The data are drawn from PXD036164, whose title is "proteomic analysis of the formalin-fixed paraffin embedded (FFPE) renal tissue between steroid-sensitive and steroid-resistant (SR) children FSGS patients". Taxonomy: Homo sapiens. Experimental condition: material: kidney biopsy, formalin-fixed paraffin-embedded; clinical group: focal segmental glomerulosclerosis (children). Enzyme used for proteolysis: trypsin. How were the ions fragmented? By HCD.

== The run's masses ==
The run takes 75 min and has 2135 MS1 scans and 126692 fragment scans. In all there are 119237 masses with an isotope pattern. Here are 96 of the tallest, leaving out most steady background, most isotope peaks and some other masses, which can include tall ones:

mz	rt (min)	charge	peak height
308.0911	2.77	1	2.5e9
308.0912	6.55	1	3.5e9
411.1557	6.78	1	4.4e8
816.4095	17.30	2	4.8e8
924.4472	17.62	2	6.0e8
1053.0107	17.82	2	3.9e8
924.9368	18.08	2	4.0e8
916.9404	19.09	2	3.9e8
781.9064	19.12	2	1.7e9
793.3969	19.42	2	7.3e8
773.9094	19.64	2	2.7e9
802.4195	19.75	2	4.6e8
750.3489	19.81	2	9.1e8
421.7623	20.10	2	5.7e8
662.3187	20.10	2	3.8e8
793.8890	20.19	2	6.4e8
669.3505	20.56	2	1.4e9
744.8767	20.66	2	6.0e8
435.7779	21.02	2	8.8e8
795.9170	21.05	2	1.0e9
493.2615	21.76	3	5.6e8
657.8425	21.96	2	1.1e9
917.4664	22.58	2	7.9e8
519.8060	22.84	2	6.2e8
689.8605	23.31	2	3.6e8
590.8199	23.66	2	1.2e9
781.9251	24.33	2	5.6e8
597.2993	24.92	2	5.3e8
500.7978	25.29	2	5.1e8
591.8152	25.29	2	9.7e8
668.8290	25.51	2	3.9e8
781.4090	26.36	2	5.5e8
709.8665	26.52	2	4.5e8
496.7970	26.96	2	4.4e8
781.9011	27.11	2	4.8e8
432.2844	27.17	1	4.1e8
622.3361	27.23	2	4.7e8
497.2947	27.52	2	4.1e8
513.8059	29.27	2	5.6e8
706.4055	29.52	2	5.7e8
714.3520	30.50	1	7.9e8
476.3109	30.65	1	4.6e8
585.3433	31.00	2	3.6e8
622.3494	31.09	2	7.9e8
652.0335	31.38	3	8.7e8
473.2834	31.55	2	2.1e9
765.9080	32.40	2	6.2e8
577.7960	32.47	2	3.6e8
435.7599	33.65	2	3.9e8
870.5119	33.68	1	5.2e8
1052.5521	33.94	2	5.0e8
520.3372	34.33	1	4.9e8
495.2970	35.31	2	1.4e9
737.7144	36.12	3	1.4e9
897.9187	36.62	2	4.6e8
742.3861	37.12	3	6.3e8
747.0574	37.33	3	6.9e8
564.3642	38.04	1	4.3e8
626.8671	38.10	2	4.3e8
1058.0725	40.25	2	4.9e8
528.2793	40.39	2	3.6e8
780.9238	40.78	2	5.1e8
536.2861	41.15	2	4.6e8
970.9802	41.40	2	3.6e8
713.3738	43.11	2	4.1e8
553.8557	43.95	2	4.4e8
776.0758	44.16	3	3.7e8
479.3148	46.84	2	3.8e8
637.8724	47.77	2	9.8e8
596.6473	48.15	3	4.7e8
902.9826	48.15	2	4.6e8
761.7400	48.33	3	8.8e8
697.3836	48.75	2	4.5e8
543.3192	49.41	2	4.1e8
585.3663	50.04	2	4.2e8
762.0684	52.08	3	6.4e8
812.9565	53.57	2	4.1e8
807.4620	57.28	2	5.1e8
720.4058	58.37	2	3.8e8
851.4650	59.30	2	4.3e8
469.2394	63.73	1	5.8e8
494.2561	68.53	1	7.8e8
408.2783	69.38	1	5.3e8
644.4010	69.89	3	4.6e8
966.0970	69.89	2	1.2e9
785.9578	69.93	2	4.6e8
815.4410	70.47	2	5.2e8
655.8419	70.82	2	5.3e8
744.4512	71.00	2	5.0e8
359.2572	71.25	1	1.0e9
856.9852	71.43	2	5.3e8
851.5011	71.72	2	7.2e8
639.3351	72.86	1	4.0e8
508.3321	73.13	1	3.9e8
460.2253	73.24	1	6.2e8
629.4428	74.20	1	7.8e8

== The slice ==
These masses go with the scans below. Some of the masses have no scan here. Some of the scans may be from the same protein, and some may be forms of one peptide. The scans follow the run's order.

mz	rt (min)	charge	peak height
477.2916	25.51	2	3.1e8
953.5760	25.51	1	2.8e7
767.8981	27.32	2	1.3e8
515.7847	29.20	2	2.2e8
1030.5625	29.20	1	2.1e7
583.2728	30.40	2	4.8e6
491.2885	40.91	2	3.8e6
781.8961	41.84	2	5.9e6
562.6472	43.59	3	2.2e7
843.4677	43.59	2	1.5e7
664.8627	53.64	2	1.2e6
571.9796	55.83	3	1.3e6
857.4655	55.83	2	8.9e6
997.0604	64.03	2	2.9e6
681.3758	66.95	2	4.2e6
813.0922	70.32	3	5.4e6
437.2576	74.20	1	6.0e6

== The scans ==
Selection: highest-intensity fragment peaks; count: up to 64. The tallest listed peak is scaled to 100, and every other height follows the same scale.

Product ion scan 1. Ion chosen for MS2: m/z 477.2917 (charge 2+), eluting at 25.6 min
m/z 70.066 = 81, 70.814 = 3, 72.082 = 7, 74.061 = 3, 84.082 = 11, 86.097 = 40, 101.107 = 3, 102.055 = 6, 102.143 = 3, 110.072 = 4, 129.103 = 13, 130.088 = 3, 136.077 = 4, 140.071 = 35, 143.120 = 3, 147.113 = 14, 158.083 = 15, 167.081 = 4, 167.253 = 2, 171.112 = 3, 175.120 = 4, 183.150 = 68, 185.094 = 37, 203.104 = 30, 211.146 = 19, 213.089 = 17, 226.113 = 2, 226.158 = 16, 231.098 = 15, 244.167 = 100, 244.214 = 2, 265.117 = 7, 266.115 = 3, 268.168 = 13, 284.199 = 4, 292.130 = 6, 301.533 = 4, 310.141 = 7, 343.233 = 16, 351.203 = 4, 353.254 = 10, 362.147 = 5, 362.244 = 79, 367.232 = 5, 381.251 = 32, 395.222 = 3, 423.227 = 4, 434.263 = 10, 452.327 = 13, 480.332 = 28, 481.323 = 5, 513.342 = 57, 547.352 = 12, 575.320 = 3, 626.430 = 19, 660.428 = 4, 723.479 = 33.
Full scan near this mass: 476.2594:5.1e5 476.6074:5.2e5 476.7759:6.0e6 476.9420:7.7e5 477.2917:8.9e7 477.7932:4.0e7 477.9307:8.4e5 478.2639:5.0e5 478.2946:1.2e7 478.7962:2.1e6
Assignment: ETPIGLVPK
Certainty: very high, 99%
Peak identities: immonium P at 70.066; immonium V at 72.082; immonium T at 74.061; immonium K-NH3 at 84.082; immonium L/I at 86.097; immonium K at 101.107; a1+ at 102.055; y1-H2O+ at 129.103; y1-NH3+ at 130.088; internal IG-CO at 143.120; y1+ at 147.113; internal IG at 171.112; internal PI-CO at 183.150; a2+ at 203.104; internal PI at 211.146; b2-H2O+ at 213.089; y2-H2O+ at 226.158; b2+ at 231.098; y2+ at 244.167; internal PIG at 268.168; internal IGL at 284.199; b3-H2O+ at 310.141; y3+ at 343.233; y7++ at 362.244; internal PIGL at 381.251; b4-H2O+ at 423.227; y5+ at 513.342; y6+ at 626.430; y7+ at 723.479

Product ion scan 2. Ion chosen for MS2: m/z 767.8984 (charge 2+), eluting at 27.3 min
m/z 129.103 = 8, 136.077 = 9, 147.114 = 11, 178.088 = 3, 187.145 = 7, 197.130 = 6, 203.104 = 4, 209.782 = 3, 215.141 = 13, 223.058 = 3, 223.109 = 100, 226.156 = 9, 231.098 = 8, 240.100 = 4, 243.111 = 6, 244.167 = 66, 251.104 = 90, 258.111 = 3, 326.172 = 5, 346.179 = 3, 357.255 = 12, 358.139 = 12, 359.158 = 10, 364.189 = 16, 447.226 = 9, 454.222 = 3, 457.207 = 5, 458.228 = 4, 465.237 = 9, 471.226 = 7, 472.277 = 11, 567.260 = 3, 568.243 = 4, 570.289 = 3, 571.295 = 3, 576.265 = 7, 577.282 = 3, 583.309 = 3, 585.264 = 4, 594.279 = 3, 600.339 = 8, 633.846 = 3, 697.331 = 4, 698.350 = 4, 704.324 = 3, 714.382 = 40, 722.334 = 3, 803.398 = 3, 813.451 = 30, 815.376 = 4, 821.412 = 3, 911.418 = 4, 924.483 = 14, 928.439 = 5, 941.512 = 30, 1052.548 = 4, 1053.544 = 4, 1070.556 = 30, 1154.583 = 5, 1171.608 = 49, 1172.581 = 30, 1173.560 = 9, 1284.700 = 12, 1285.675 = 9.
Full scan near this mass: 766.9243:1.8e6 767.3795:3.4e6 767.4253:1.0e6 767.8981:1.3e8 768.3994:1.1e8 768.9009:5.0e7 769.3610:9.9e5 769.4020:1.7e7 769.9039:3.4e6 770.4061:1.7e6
Assignment: SYLTEQVNQDLPK
Certainty: very high, 99%
Peak identities: y1-H2O+ at 129.103; immonium Y at 136.077; y1+ at 147.114; internal LT-CO at 187.145; internal LT-H2O at 197.130; internal TE-CO at 203.104; internal LT at 215.141; a2+ at 223.109; y2-H2O+ at 226.156; internal TE at 231.098; internal EQ-H2O at 240.100; internal NQ at 243.111; y2+ at 244.167; b2+ at 251.104; internal EQ at 258.111; internal DLP at 326.172; b3-H2O+ at 346.179; y3+ at 357.255; internal NQD at 358.139; internal TEQ at 359.158; b3+ at 364.189; b4-H2O+ at 447.226; internal VNQD at 457.207; internal TEQV at 458.228; b4+ at 465.237; internal EQVN at 471.226; y4+ at 472.277; b5-H2O+ at 576.265; y5-NH3+ at 583.309; b5+ at 594.279; y5+ at 600.339; y11-H2O++ at 633.846; b6-H2O+ at 704.324; y6+ at 714.382; b6+ at 722.334; b7-H2O+ at 803.398; y7+ at 813.451; b7+ at 821.412; y8-NH3+ at 924.483; y8+ at 941.512; y9-H2O+ at 1052.548; y9-NH3+ at 1053.544; y9+ at 1070.556; y10-NH3+ at 1154.583; y10+ at 1171.608; y11+ at 1284.700

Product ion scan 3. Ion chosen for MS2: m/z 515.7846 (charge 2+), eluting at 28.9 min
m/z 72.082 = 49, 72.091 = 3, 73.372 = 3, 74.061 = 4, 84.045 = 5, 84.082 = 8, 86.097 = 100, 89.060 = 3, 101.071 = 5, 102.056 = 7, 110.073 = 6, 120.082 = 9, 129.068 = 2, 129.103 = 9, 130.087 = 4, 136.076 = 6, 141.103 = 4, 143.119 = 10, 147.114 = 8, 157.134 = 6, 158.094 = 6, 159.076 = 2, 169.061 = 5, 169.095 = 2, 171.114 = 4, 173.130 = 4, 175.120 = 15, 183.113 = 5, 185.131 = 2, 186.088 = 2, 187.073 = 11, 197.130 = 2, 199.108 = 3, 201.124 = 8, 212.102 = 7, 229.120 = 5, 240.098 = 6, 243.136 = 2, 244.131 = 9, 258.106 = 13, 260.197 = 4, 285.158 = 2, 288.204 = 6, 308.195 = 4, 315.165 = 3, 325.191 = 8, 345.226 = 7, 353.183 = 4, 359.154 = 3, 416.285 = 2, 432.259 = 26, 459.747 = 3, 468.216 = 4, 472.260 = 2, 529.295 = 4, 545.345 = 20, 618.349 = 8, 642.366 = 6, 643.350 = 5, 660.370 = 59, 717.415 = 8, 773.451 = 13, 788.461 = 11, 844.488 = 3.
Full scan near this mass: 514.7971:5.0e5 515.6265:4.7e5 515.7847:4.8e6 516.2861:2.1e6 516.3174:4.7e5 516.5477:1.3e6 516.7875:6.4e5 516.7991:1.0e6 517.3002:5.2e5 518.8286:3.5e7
Assignment: EGALDLSGLR
Certainty: very high, 99%
Peak identities: immonium E-H2O at 84.045; immonium L/I at 86.097; internal GA-CO at 101.071; a1+ at 102.056; internal GA at 129.068; internal GL-CO at 143.119; internal AL-CO at 157.134; y1-NH3+ at 158.094; a2+ at 159.076; b2-H2O+ at 169.061; internal GL at 171.114; internal LS-CO at 173.130; y1+ at 175.120; internal LS-H2O at 183.113; internal AL at 185.131; b2+ at 187.073; internal LS at 201.124; internal LD at 229.120; b3-H2O+ at 240.098; b3+ at 258.106; y2+ at 288.204; y3+ at 345.226; b4-H2O+ at 353.183; y4+ at 432.259; b5-H2O+ at 468.216; y5+ at 545.345; y6-H2O+ at 642.366; y6-NH3+ at 643.350; y6+ at 660.370; y7+ at 773.451; y8+ at 844.488

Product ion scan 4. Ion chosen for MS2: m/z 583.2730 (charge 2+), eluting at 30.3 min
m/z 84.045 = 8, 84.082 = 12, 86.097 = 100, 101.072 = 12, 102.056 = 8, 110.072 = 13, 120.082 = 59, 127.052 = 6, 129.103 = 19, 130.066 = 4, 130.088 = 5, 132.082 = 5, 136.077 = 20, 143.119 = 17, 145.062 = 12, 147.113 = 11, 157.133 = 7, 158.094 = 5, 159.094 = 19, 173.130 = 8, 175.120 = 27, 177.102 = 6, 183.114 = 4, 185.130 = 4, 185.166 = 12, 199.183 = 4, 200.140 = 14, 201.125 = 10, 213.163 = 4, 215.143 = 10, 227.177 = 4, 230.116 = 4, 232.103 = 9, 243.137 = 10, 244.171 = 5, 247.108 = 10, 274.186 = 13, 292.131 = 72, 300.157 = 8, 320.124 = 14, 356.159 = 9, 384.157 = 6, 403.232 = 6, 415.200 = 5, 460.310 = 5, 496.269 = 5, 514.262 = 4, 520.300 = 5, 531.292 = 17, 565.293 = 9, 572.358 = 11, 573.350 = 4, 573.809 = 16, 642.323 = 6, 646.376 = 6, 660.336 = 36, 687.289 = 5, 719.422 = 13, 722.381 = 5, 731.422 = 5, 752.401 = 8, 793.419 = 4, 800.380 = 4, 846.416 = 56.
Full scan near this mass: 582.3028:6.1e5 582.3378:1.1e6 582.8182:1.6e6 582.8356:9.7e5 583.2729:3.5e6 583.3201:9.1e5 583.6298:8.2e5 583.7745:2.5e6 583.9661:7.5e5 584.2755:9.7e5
Assignment: [Carbamidomethyl]-DFWEQEVR
Certainty: low, 60%
Runners-up: D[Carbamidomethyl]FWEQEVR - very low, 5%
Same sequence; the site is what is uncertain.
Peak identities under the best match: immonium E-H2O at 84.045; immonium Q at 101.072; immonium E at 102.056; immonium F at 120.082; a1+ at 145.062; y1-NH3+ at 158.094; immonium W at 159.094; y1+ at 175.120; y2+ at 274.186; a2+ at 292.131; b2+ at 320.124; y3+ at 403.232; y6-NH3++ at 415.200; y4-NH3+ at 514.262; y4+ at 531.292; y5-H2O+ at 642.323; y5+ at 660.336; y6+ at 846.416

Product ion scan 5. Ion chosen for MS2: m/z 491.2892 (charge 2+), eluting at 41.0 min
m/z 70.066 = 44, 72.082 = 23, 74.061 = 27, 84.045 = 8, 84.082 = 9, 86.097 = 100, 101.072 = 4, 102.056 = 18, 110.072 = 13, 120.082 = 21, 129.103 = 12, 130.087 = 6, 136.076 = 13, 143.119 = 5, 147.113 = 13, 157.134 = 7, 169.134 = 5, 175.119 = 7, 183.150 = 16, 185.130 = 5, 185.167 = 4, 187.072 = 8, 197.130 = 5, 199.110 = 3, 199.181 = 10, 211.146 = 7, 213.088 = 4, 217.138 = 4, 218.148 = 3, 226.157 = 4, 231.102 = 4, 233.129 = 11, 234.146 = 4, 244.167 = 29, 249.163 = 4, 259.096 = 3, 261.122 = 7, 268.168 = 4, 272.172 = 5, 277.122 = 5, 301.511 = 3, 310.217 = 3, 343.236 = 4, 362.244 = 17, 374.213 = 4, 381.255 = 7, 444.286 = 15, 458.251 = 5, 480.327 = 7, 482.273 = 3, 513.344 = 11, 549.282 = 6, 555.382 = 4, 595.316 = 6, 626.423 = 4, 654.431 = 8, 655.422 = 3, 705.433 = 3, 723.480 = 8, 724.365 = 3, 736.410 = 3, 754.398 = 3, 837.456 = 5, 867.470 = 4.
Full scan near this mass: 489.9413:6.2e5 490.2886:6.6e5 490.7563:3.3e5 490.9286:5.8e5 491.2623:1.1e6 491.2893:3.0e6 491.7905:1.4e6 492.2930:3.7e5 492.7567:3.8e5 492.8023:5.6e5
Relative to scan 1, the neutral mass is about 28.00 Da heavier. Shared peaks include that scan's y1+, y2+, y3+, y5+, y6+, y7+ and y7++. Shifted by that mass: that scan's b2+ to 259.096.
Assignment: [Formyl]-ETPIGLVPK
Certainty: moderate, 80%
Runners-up: ET[Formyl]PIGLVPK - very low, 5%
Same sequence; the site is what is uncertain.
Peak identities under the best match: immonium P at 70.066; immonium V at 72.082; immonium T at 74.061; immonium E-H2O at 84.045; immonium K-NH3 at 84.082; immonium L/I at 86.097; immonium E at 102.056; y1-H2O+ at 129.103; y1-NH3+ at 130.087; y1+ at 147.113; internal VP-CO at 169.134; internal PI-CO at 183.150; internal VP at 197.130; internal TP at 199.110; internal PI at 211.146; y2-H2O+ at 226.157; a2+ at 231.102; y2+ at 244.167; b2+ at 259.096; internal PIG at 268.168; y3+ at 343.236; y7++ at 362.244; prec-H2O++ at 482.273; y5+ at 513.344; y6+ at 626.423; y7+ at 723.480

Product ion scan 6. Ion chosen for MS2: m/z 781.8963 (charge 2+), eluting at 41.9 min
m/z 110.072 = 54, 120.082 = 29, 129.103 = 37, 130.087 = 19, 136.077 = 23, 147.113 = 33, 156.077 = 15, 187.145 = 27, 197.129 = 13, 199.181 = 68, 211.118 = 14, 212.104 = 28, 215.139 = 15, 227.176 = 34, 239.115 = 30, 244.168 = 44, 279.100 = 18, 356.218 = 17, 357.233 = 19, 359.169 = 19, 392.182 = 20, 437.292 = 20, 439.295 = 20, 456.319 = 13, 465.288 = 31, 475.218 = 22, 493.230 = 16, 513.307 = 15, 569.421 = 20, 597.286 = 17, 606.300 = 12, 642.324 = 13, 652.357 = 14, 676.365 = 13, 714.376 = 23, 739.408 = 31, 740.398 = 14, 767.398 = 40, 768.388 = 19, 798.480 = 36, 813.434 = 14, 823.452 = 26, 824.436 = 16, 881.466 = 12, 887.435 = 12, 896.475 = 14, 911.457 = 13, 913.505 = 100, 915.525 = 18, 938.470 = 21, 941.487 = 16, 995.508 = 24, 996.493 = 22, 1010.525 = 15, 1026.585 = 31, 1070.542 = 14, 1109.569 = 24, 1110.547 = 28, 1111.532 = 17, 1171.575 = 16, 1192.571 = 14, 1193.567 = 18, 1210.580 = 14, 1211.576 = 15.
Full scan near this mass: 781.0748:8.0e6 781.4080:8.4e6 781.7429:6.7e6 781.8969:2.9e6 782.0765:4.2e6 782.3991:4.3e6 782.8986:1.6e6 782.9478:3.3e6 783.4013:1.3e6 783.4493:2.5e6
Relative to scan 2, this peptide measures about 28.00 Da heavier. The peaks in common include that scan's y1+, y2+, y6+, y7+ and y9+. Shifted by that mass: that scan's b2+ to 279.100, b3+ to 392.182, b4+ to 493.230.
Assignment: [Formyl]-SYLTEQVNQDLPK
Certainty: high, 85%
Peak identities: y1-H2O+ at 129.103; y1-NH3+ at 130.087; immonium Y at 136.077; y1+ at 147.113; y2+ at 244.168; b2+ at 279.100; b3+ at 392.182; b4-H2O+ at 475.218; b4+ at 493.230; y6+ at 714.376; y7+ at 813.434; y8+ at 941.487; y9+ at 1070.542; y10+ at 1171.575

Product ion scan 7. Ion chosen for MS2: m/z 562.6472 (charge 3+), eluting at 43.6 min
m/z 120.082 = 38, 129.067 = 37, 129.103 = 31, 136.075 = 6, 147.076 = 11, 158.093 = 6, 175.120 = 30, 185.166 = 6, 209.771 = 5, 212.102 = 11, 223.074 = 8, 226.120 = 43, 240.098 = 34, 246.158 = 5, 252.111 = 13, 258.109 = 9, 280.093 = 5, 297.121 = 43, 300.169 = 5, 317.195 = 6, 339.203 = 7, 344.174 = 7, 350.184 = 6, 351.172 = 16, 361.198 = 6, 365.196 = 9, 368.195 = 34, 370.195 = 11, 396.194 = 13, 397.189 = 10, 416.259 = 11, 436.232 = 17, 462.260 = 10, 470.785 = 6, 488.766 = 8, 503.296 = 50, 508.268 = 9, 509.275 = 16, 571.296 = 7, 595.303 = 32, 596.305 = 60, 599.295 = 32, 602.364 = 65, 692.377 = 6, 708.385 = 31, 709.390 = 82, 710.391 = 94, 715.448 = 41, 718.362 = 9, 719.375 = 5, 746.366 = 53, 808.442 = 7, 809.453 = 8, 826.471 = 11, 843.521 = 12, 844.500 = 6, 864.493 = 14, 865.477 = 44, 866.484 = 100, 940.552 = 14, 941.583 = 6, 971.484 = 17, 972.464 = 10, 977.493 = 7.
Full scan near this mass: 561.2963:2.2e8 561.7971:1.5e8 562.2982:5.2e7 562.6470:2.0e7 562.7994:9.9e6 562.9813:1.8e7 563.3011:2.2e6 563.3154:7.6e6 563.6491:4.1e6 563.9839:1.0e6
Assignment: HNIAYFPQIVSVAAR
Certainty: very high, 99%
Peak identities: immonium F at 120.082; immonium Y at 136.075; y1-NH3+ at 158.093; y1+ at 175.120; y2+ at 246.158; b2+ at 252.111; y3-NH3+ at 300.169; y3+ at 317.195; internal PQI at 339.203; b3+ at 365.196; y4+ at 416.259; b4+ at 436.232; y9++ at 470.785; y5+ at 503.296; b5+ at 599.295; y6+ at 602.364; y13-NH3++ at 709.390; y7+ at 715.448; b6+ at 746.366; y8-NH3+ at 826.471; y9+ at 940.552; b8+ at 971.484

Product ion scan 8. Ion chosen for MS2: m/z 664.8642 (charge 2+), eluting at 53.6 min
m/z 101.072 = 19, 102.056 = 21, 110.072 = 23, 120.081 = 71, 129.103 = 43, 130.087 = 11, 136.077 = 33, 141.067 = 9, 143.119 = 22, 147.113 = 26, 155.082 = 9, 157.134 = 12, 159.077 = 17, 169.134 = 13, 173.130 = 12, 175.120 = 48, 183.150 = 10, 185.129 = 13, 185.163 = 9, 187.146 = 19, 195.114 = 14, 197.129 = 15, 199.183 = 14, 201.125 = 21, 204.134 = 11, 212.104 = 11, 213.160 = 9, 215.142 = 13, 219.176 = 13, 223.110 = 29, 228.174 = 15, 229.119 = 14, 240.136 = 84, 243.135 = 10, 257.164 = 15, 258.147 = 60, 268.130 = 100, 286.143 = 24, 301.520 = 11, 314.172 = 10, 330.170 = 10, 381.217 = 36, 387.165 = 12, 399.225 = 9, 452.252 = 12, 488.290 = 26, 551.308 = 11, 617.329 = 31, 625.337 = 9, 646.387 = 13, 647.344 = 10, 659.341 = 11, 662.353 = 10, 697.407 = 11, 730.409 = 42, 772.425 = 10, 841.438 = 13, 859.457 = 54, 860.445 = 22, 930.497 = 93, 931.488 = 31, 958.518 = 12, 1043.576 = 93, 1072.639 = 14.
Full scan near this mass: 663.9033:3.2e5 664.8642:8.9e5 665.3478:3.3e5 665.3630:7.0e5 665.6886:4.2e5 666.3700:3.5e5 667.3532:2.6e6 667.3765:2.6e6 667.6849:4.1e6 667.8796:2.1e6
Assignment: E[Carbamidomethyl]VLAELEALER
Certainty: very low, 30%
Runners-up: [Carbamidomethyl]-EVLAELEALER - very low, 15%
Same sequence; the site is what is uncertain.
Peak identities under the best match: immonium E at 102.056; internal LA-CO at 157.134; a1+ at 159.077; y1+ at 175.120; internal LA at 185.129; internal VL at 213.160; internal EL-CO at 215.142; internal EL at 243.135; a2+ at 258.147; b2-H2O+ at 268.130; b2+ at 286.143; internal LAE at 314.172; b3-H2O+ at 381.217; b3+ at 399.225; b4-H2O+ at 452.252; y4+ at 488.290; y5+ at 617.329; y6+ at 730.409; b7+ at 841.438; y7+ at 859.457; y8+ at 930.497; y9+ at 1043.576

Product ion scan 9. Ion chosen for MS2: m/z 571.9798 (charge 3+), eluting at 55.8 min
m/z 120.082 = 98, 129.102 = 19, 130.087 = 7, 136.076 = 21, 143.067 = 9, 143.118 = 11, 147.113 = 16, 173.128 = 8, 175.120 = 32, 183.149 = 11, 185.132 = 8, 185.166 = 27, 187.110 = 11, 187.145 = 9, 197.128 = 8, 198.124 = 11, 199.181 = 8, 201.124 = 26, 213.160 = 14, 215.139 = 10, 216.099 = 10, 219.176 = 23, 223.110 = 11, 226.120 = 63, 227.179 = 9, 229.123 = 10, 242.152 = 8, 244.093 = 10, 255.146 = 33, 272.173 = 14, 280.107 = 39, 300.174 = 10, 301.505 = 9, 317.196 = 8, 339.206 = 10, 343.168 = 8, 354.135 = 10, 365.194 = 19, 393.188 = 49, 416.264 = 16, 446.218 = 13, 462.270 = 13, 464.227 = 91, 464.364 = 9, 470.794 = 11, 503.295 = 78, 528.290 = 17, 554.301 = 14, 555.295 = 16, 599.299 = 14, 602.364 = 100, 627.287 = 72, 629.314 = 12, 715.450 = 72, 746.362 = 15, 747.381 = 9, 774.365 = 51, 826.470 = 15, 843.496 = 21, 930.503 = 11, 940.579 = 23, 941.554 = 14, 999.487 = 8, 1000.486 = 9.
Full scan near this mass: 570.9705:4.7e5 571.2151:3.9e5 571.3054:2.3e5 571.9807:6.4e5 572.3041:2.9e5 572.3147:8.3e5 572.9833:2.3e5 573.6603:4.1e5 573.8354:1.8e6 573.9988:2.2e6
Relative to scan 7, the neutral mass is about 28.00 Da heavier. Recurring here: that scan's y1+, y3+, y4+, y5+, y6+ and y7+. Shifted by that mass: that scan's b2+ to 280.107, b3+ to 393.188, b4+ to 464.227, b5+ to 627.287, b6+ to 774.365.
Assignment: [Formyl]-HNIAYFPQIVSVAAR
Certainty: high, 85%
Peak identities: immonium F at 120.082; immonium Y at 136.076; y1+ at 175.120; internal IV-CO at 185.166; internal VS at 187.110; internal PQ-CO at 198.124; internal IV at 213.160; internal PQ at 226.120; internal QI at 242.152; b2+ at 280.107; y3+ at 317.196; internal PQI at 339.206; a3+ at 365.194; b3+ at 393.188; y4+ at 416.264; b4-H2O+ at 446.218; y9-NH3++ at 462.270; b4+ at 464.227; y5+ at 503.295; a5+ at 599.299; y6+ at 602.364; b5+ at 627.287; y7+ at 715.450; a6+ at 746.362; b6+ at 774.365; y8-NH3+ at 826.470; y8+ at 843.496; b8+ at 999.487; b8+ iso1 at 1000.486

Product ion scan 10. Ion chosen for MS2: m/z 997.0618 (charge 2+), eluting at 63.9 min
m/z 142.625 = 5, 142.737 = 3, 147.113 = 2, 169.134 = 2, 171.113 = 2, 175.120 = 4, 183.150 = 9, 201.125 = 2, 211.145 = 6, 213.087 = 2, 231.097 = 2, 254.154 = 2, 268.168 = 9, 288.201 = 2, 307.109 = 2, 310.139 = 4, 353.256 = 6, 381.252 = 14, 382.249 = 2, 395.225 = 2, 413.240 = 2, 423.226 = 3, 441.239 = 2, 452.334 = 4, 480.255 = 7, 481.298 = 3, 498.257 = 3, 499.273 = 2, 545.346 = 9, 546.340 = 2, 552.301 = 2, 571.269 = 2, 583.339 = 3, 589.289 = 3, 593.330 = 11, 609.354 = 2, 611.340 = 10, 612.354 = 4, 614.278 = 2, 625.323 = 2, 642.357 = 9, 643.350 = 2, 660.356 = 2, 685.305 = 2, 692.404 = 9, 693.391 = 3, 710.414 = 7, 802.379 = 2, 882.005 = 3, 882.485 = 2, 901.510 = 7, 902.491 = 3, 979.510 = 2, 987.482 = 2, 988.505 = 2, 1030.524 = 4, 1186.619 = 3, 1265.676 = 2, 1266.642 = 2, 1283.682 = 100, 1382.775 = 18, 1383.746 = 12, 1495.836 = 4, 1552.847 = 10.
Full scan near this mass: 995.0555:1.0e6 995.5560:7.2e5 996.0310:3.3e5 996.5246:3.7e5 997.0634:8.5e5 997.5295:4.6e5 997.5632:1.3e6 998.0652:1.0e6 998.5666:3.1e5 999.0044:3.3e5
Relative to scan 3, the neutral mass is about 962.55 Da heavier. Recurring here: that scan's y1+, y2+, y5+ and y6+.
Assignment: ETPIGLVPK[Formyl]EGALDLSGLR
Certainty: high, 90%
Peak identities: internal IG at 171.113; y1+ at 175.120; internal PI-CO at 183.150; internal LS at 201.125; internal PI at 211.145; b2-H2O+ at 213.087; b2+ at 231.097; internal PIG at 268.168; y2+ at 288.201; b3-H2O+ at 310.139; internal PIGL at 381.252; a4+ at 413.240; b4-H2O+ at 423.226; b4+ at 441.239; b5+ at 498.257; y5+ at 545.346; b6-H2O+ at 593.330; b6+ at 611.340; y12++ at 642.357; y6-NH3+ at 643.350; y6+ at 660.356; b7-H2O+ at 692.404; b7+ at 710.414; y17++ at 882.005; y9+ at 901.510; y11+ at 1186.619; y12-H2O+ at 1265.676; y12+ at 1283.682; y13+ at 1382.775; y14+ at 1495.836; y15+ at 1552.847

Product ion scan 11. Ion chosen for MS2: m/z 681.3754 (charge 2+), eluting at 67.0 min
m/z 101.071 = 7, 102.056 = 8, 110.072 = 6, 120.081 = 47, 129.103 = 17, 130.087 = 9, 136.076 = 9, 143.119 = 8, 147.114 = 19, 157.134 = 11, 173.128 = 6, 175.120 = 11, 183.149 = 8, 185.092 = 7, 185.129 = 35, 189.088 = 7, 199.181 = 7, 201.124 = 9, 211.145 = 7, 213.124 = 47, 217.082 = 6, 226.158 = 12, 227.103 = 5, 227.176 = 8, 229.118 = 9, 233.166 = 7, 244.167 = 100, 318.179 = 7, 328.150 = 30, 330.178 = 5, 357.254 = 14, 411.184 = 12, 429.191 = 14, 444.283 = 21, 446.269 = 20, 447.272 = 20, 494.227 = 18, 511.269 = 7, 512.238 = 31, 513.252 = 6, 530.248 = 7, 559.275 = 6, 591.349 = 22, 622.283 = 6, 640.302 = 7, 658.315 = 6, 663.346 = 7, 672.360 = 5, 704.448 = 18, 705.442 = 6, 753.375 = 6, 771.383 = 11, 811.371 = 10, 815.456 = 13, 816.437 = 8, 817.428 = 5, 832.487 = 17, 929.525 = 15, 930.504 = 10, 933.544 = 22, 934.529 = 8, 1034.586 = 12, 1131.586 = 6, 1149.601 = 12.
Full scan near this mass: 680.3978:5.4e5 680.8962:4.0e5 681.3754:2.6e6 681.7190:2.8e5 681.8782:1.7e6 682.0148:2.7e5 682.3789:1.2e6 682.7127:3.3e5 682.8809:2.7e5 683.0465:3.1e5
Assignment: [Formyl]-AIDTTQLFSLPK
Certainty: high, 90%
Peak identities: immonium Q at 101.071; immonium F at 120.081; y1-H2O+ at 129.103; y1-NH3+ at 130.087; y1+ at 147.114; internal SL-CO at 173.128; internal LP-CO at 183.149; a2+ at 185.129; internal DT-CO at 189.088; internal SL at 201.124; internal LP at 211.145; b2+ at 213.124; internal DT at 217.082; y2-H2O+ at 226.158; internal ID at 229.118; y2+ at 244.167; b3+ at 328.150; y3+ at 357.254; b4-H2O+ at 411.184; b4+ at 429.191; y4+ at 444.283; b5-H2O+ at 512.238; b5+ at 530.248; y5+ at 591.349; b6-H2O+ at 640.302; b6+ at 658.315; prec-H2O++ at 672.360; y6+ at 704.448; b7-H2O+ at 753.375; b7+ at 771.383; y7-NH3+ at 815.456; y7+ at 832.487; y8+ at 933.544; y9+ at 1034.586; y10-H2O+ at 1131.586; y10+ at 1149.601

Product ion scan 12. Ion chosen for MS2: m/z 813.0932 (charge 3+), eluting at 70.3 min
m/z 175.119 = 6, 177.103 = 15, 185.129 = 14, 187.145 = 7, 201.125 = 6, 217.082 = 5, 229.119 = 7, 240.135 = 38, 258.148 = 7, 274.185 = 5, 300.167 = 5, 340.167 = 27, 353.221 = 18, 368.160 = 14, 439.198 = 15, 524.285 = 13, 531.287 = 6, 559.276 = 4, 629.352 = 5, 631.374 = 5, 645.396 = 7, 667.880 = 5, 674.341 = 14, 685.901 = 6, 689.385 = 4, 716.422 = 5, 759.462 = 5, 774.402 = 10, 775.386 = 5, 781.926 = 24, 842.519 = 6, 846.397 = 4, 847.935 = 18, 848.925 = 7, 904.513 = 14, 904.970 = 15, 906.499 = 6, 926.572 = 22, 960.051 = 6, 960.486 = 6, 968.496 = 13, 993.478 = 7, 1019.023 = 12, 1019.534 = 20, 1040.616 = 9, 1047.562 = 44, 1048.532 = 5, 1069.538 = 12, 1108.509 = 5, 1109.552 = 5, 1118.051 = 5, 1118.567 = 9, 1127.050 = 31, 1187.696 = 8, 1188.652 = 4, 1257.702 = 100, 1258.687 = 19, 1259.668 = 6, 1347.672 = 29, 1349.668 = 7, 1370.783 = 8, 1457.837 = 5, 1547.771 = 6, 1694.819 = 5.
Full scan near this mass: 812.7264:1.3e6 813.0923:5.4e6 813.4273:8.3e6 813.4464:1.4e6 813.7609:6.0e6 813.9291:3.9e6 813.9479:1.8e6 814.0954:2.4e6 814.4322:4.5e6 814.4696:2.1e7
Assignment: AIDTTQLFSLPK[Methyl]DFWEQEVR
Certainty: high, 85%
Peak identities: y1+ at 175.119; b2+ at 185.129; y2+ at 274.185; y4+ at 531.287; y10++ at 674.341; y12++ at 774.402; y6+ at 846.397; y13++ at 847.935; b9-NH3+ at 960.486; y15++ at 968.496; y7+ at 993.478; y16++ at 1019.023; y16++ iso1 at 1019.534; y17++ at 1069.538; y8+ at 1108.509; y18-H2O++ at 1118.051; y18-NH3++ at 1118.567; y18++ at 1127.050; y10+ at 1347.672; y12+ at 1547.771

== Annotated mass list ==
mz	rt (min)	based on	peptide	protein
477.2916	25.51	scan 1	ETPIGLVPK	PCK2
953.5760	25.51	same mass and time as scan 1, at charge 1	ETPIGLVPK	PCK2
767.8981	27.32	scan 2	SYLTEQVNQDLPK	PCK2
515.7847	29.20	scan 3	EGALDLSGLR	PCK2
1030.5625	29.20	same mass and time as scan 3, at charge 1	EGALDLSGLR	PCK2
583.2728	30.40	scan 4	[Carbamidomethyl]-DFWEQEVR (uncertain)	PCK2, if the peptide is right
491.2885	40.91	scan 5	[Formyl]-ETPIGLVPK (site uncertain)	PCK2
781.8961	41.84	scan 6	[Formyl]-SYLTEQVNQDLPK	PCK2
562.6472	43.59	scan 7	HNIAYFPQIVSVAAR	ISOC2
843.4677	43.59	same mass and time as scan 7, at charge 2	HNIAYFPQIVSVAAR	ISOC2
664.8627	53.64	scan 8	E[Carbamidomethyl]VLAELEALER (only a guess)	PCK2, if the peptide is right
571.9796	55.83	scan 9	[Formyl]-HNIAYFPQIVSVAAR	ISOC2
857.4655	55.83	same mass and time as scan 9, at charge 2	[Formyl]-HNIAYFPQIVSVAAR	ISOC2
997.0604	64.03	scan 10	ETPIGLVPK[Formyl]EGALDLSGLR	PCK2
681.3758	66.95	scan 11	[Formyl]-AIDTTQLFSLPK	PCK2
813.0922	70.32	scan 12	AIDTTQLFSLPK[Methyl]DFWEQEVR	PCK2
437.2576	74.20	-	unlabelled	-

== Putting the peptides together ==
- Scans 1, 2, 3, 5, 6, 10, 11 and 12: 6 peptides of Phosphoenolpyruvate carboxykinase [GTP], mitochondrial (PCK2, Q16822). These scans cover residues 570-608 and 612-624 of its 640 residues. Scans 4 and 8 may belong here too.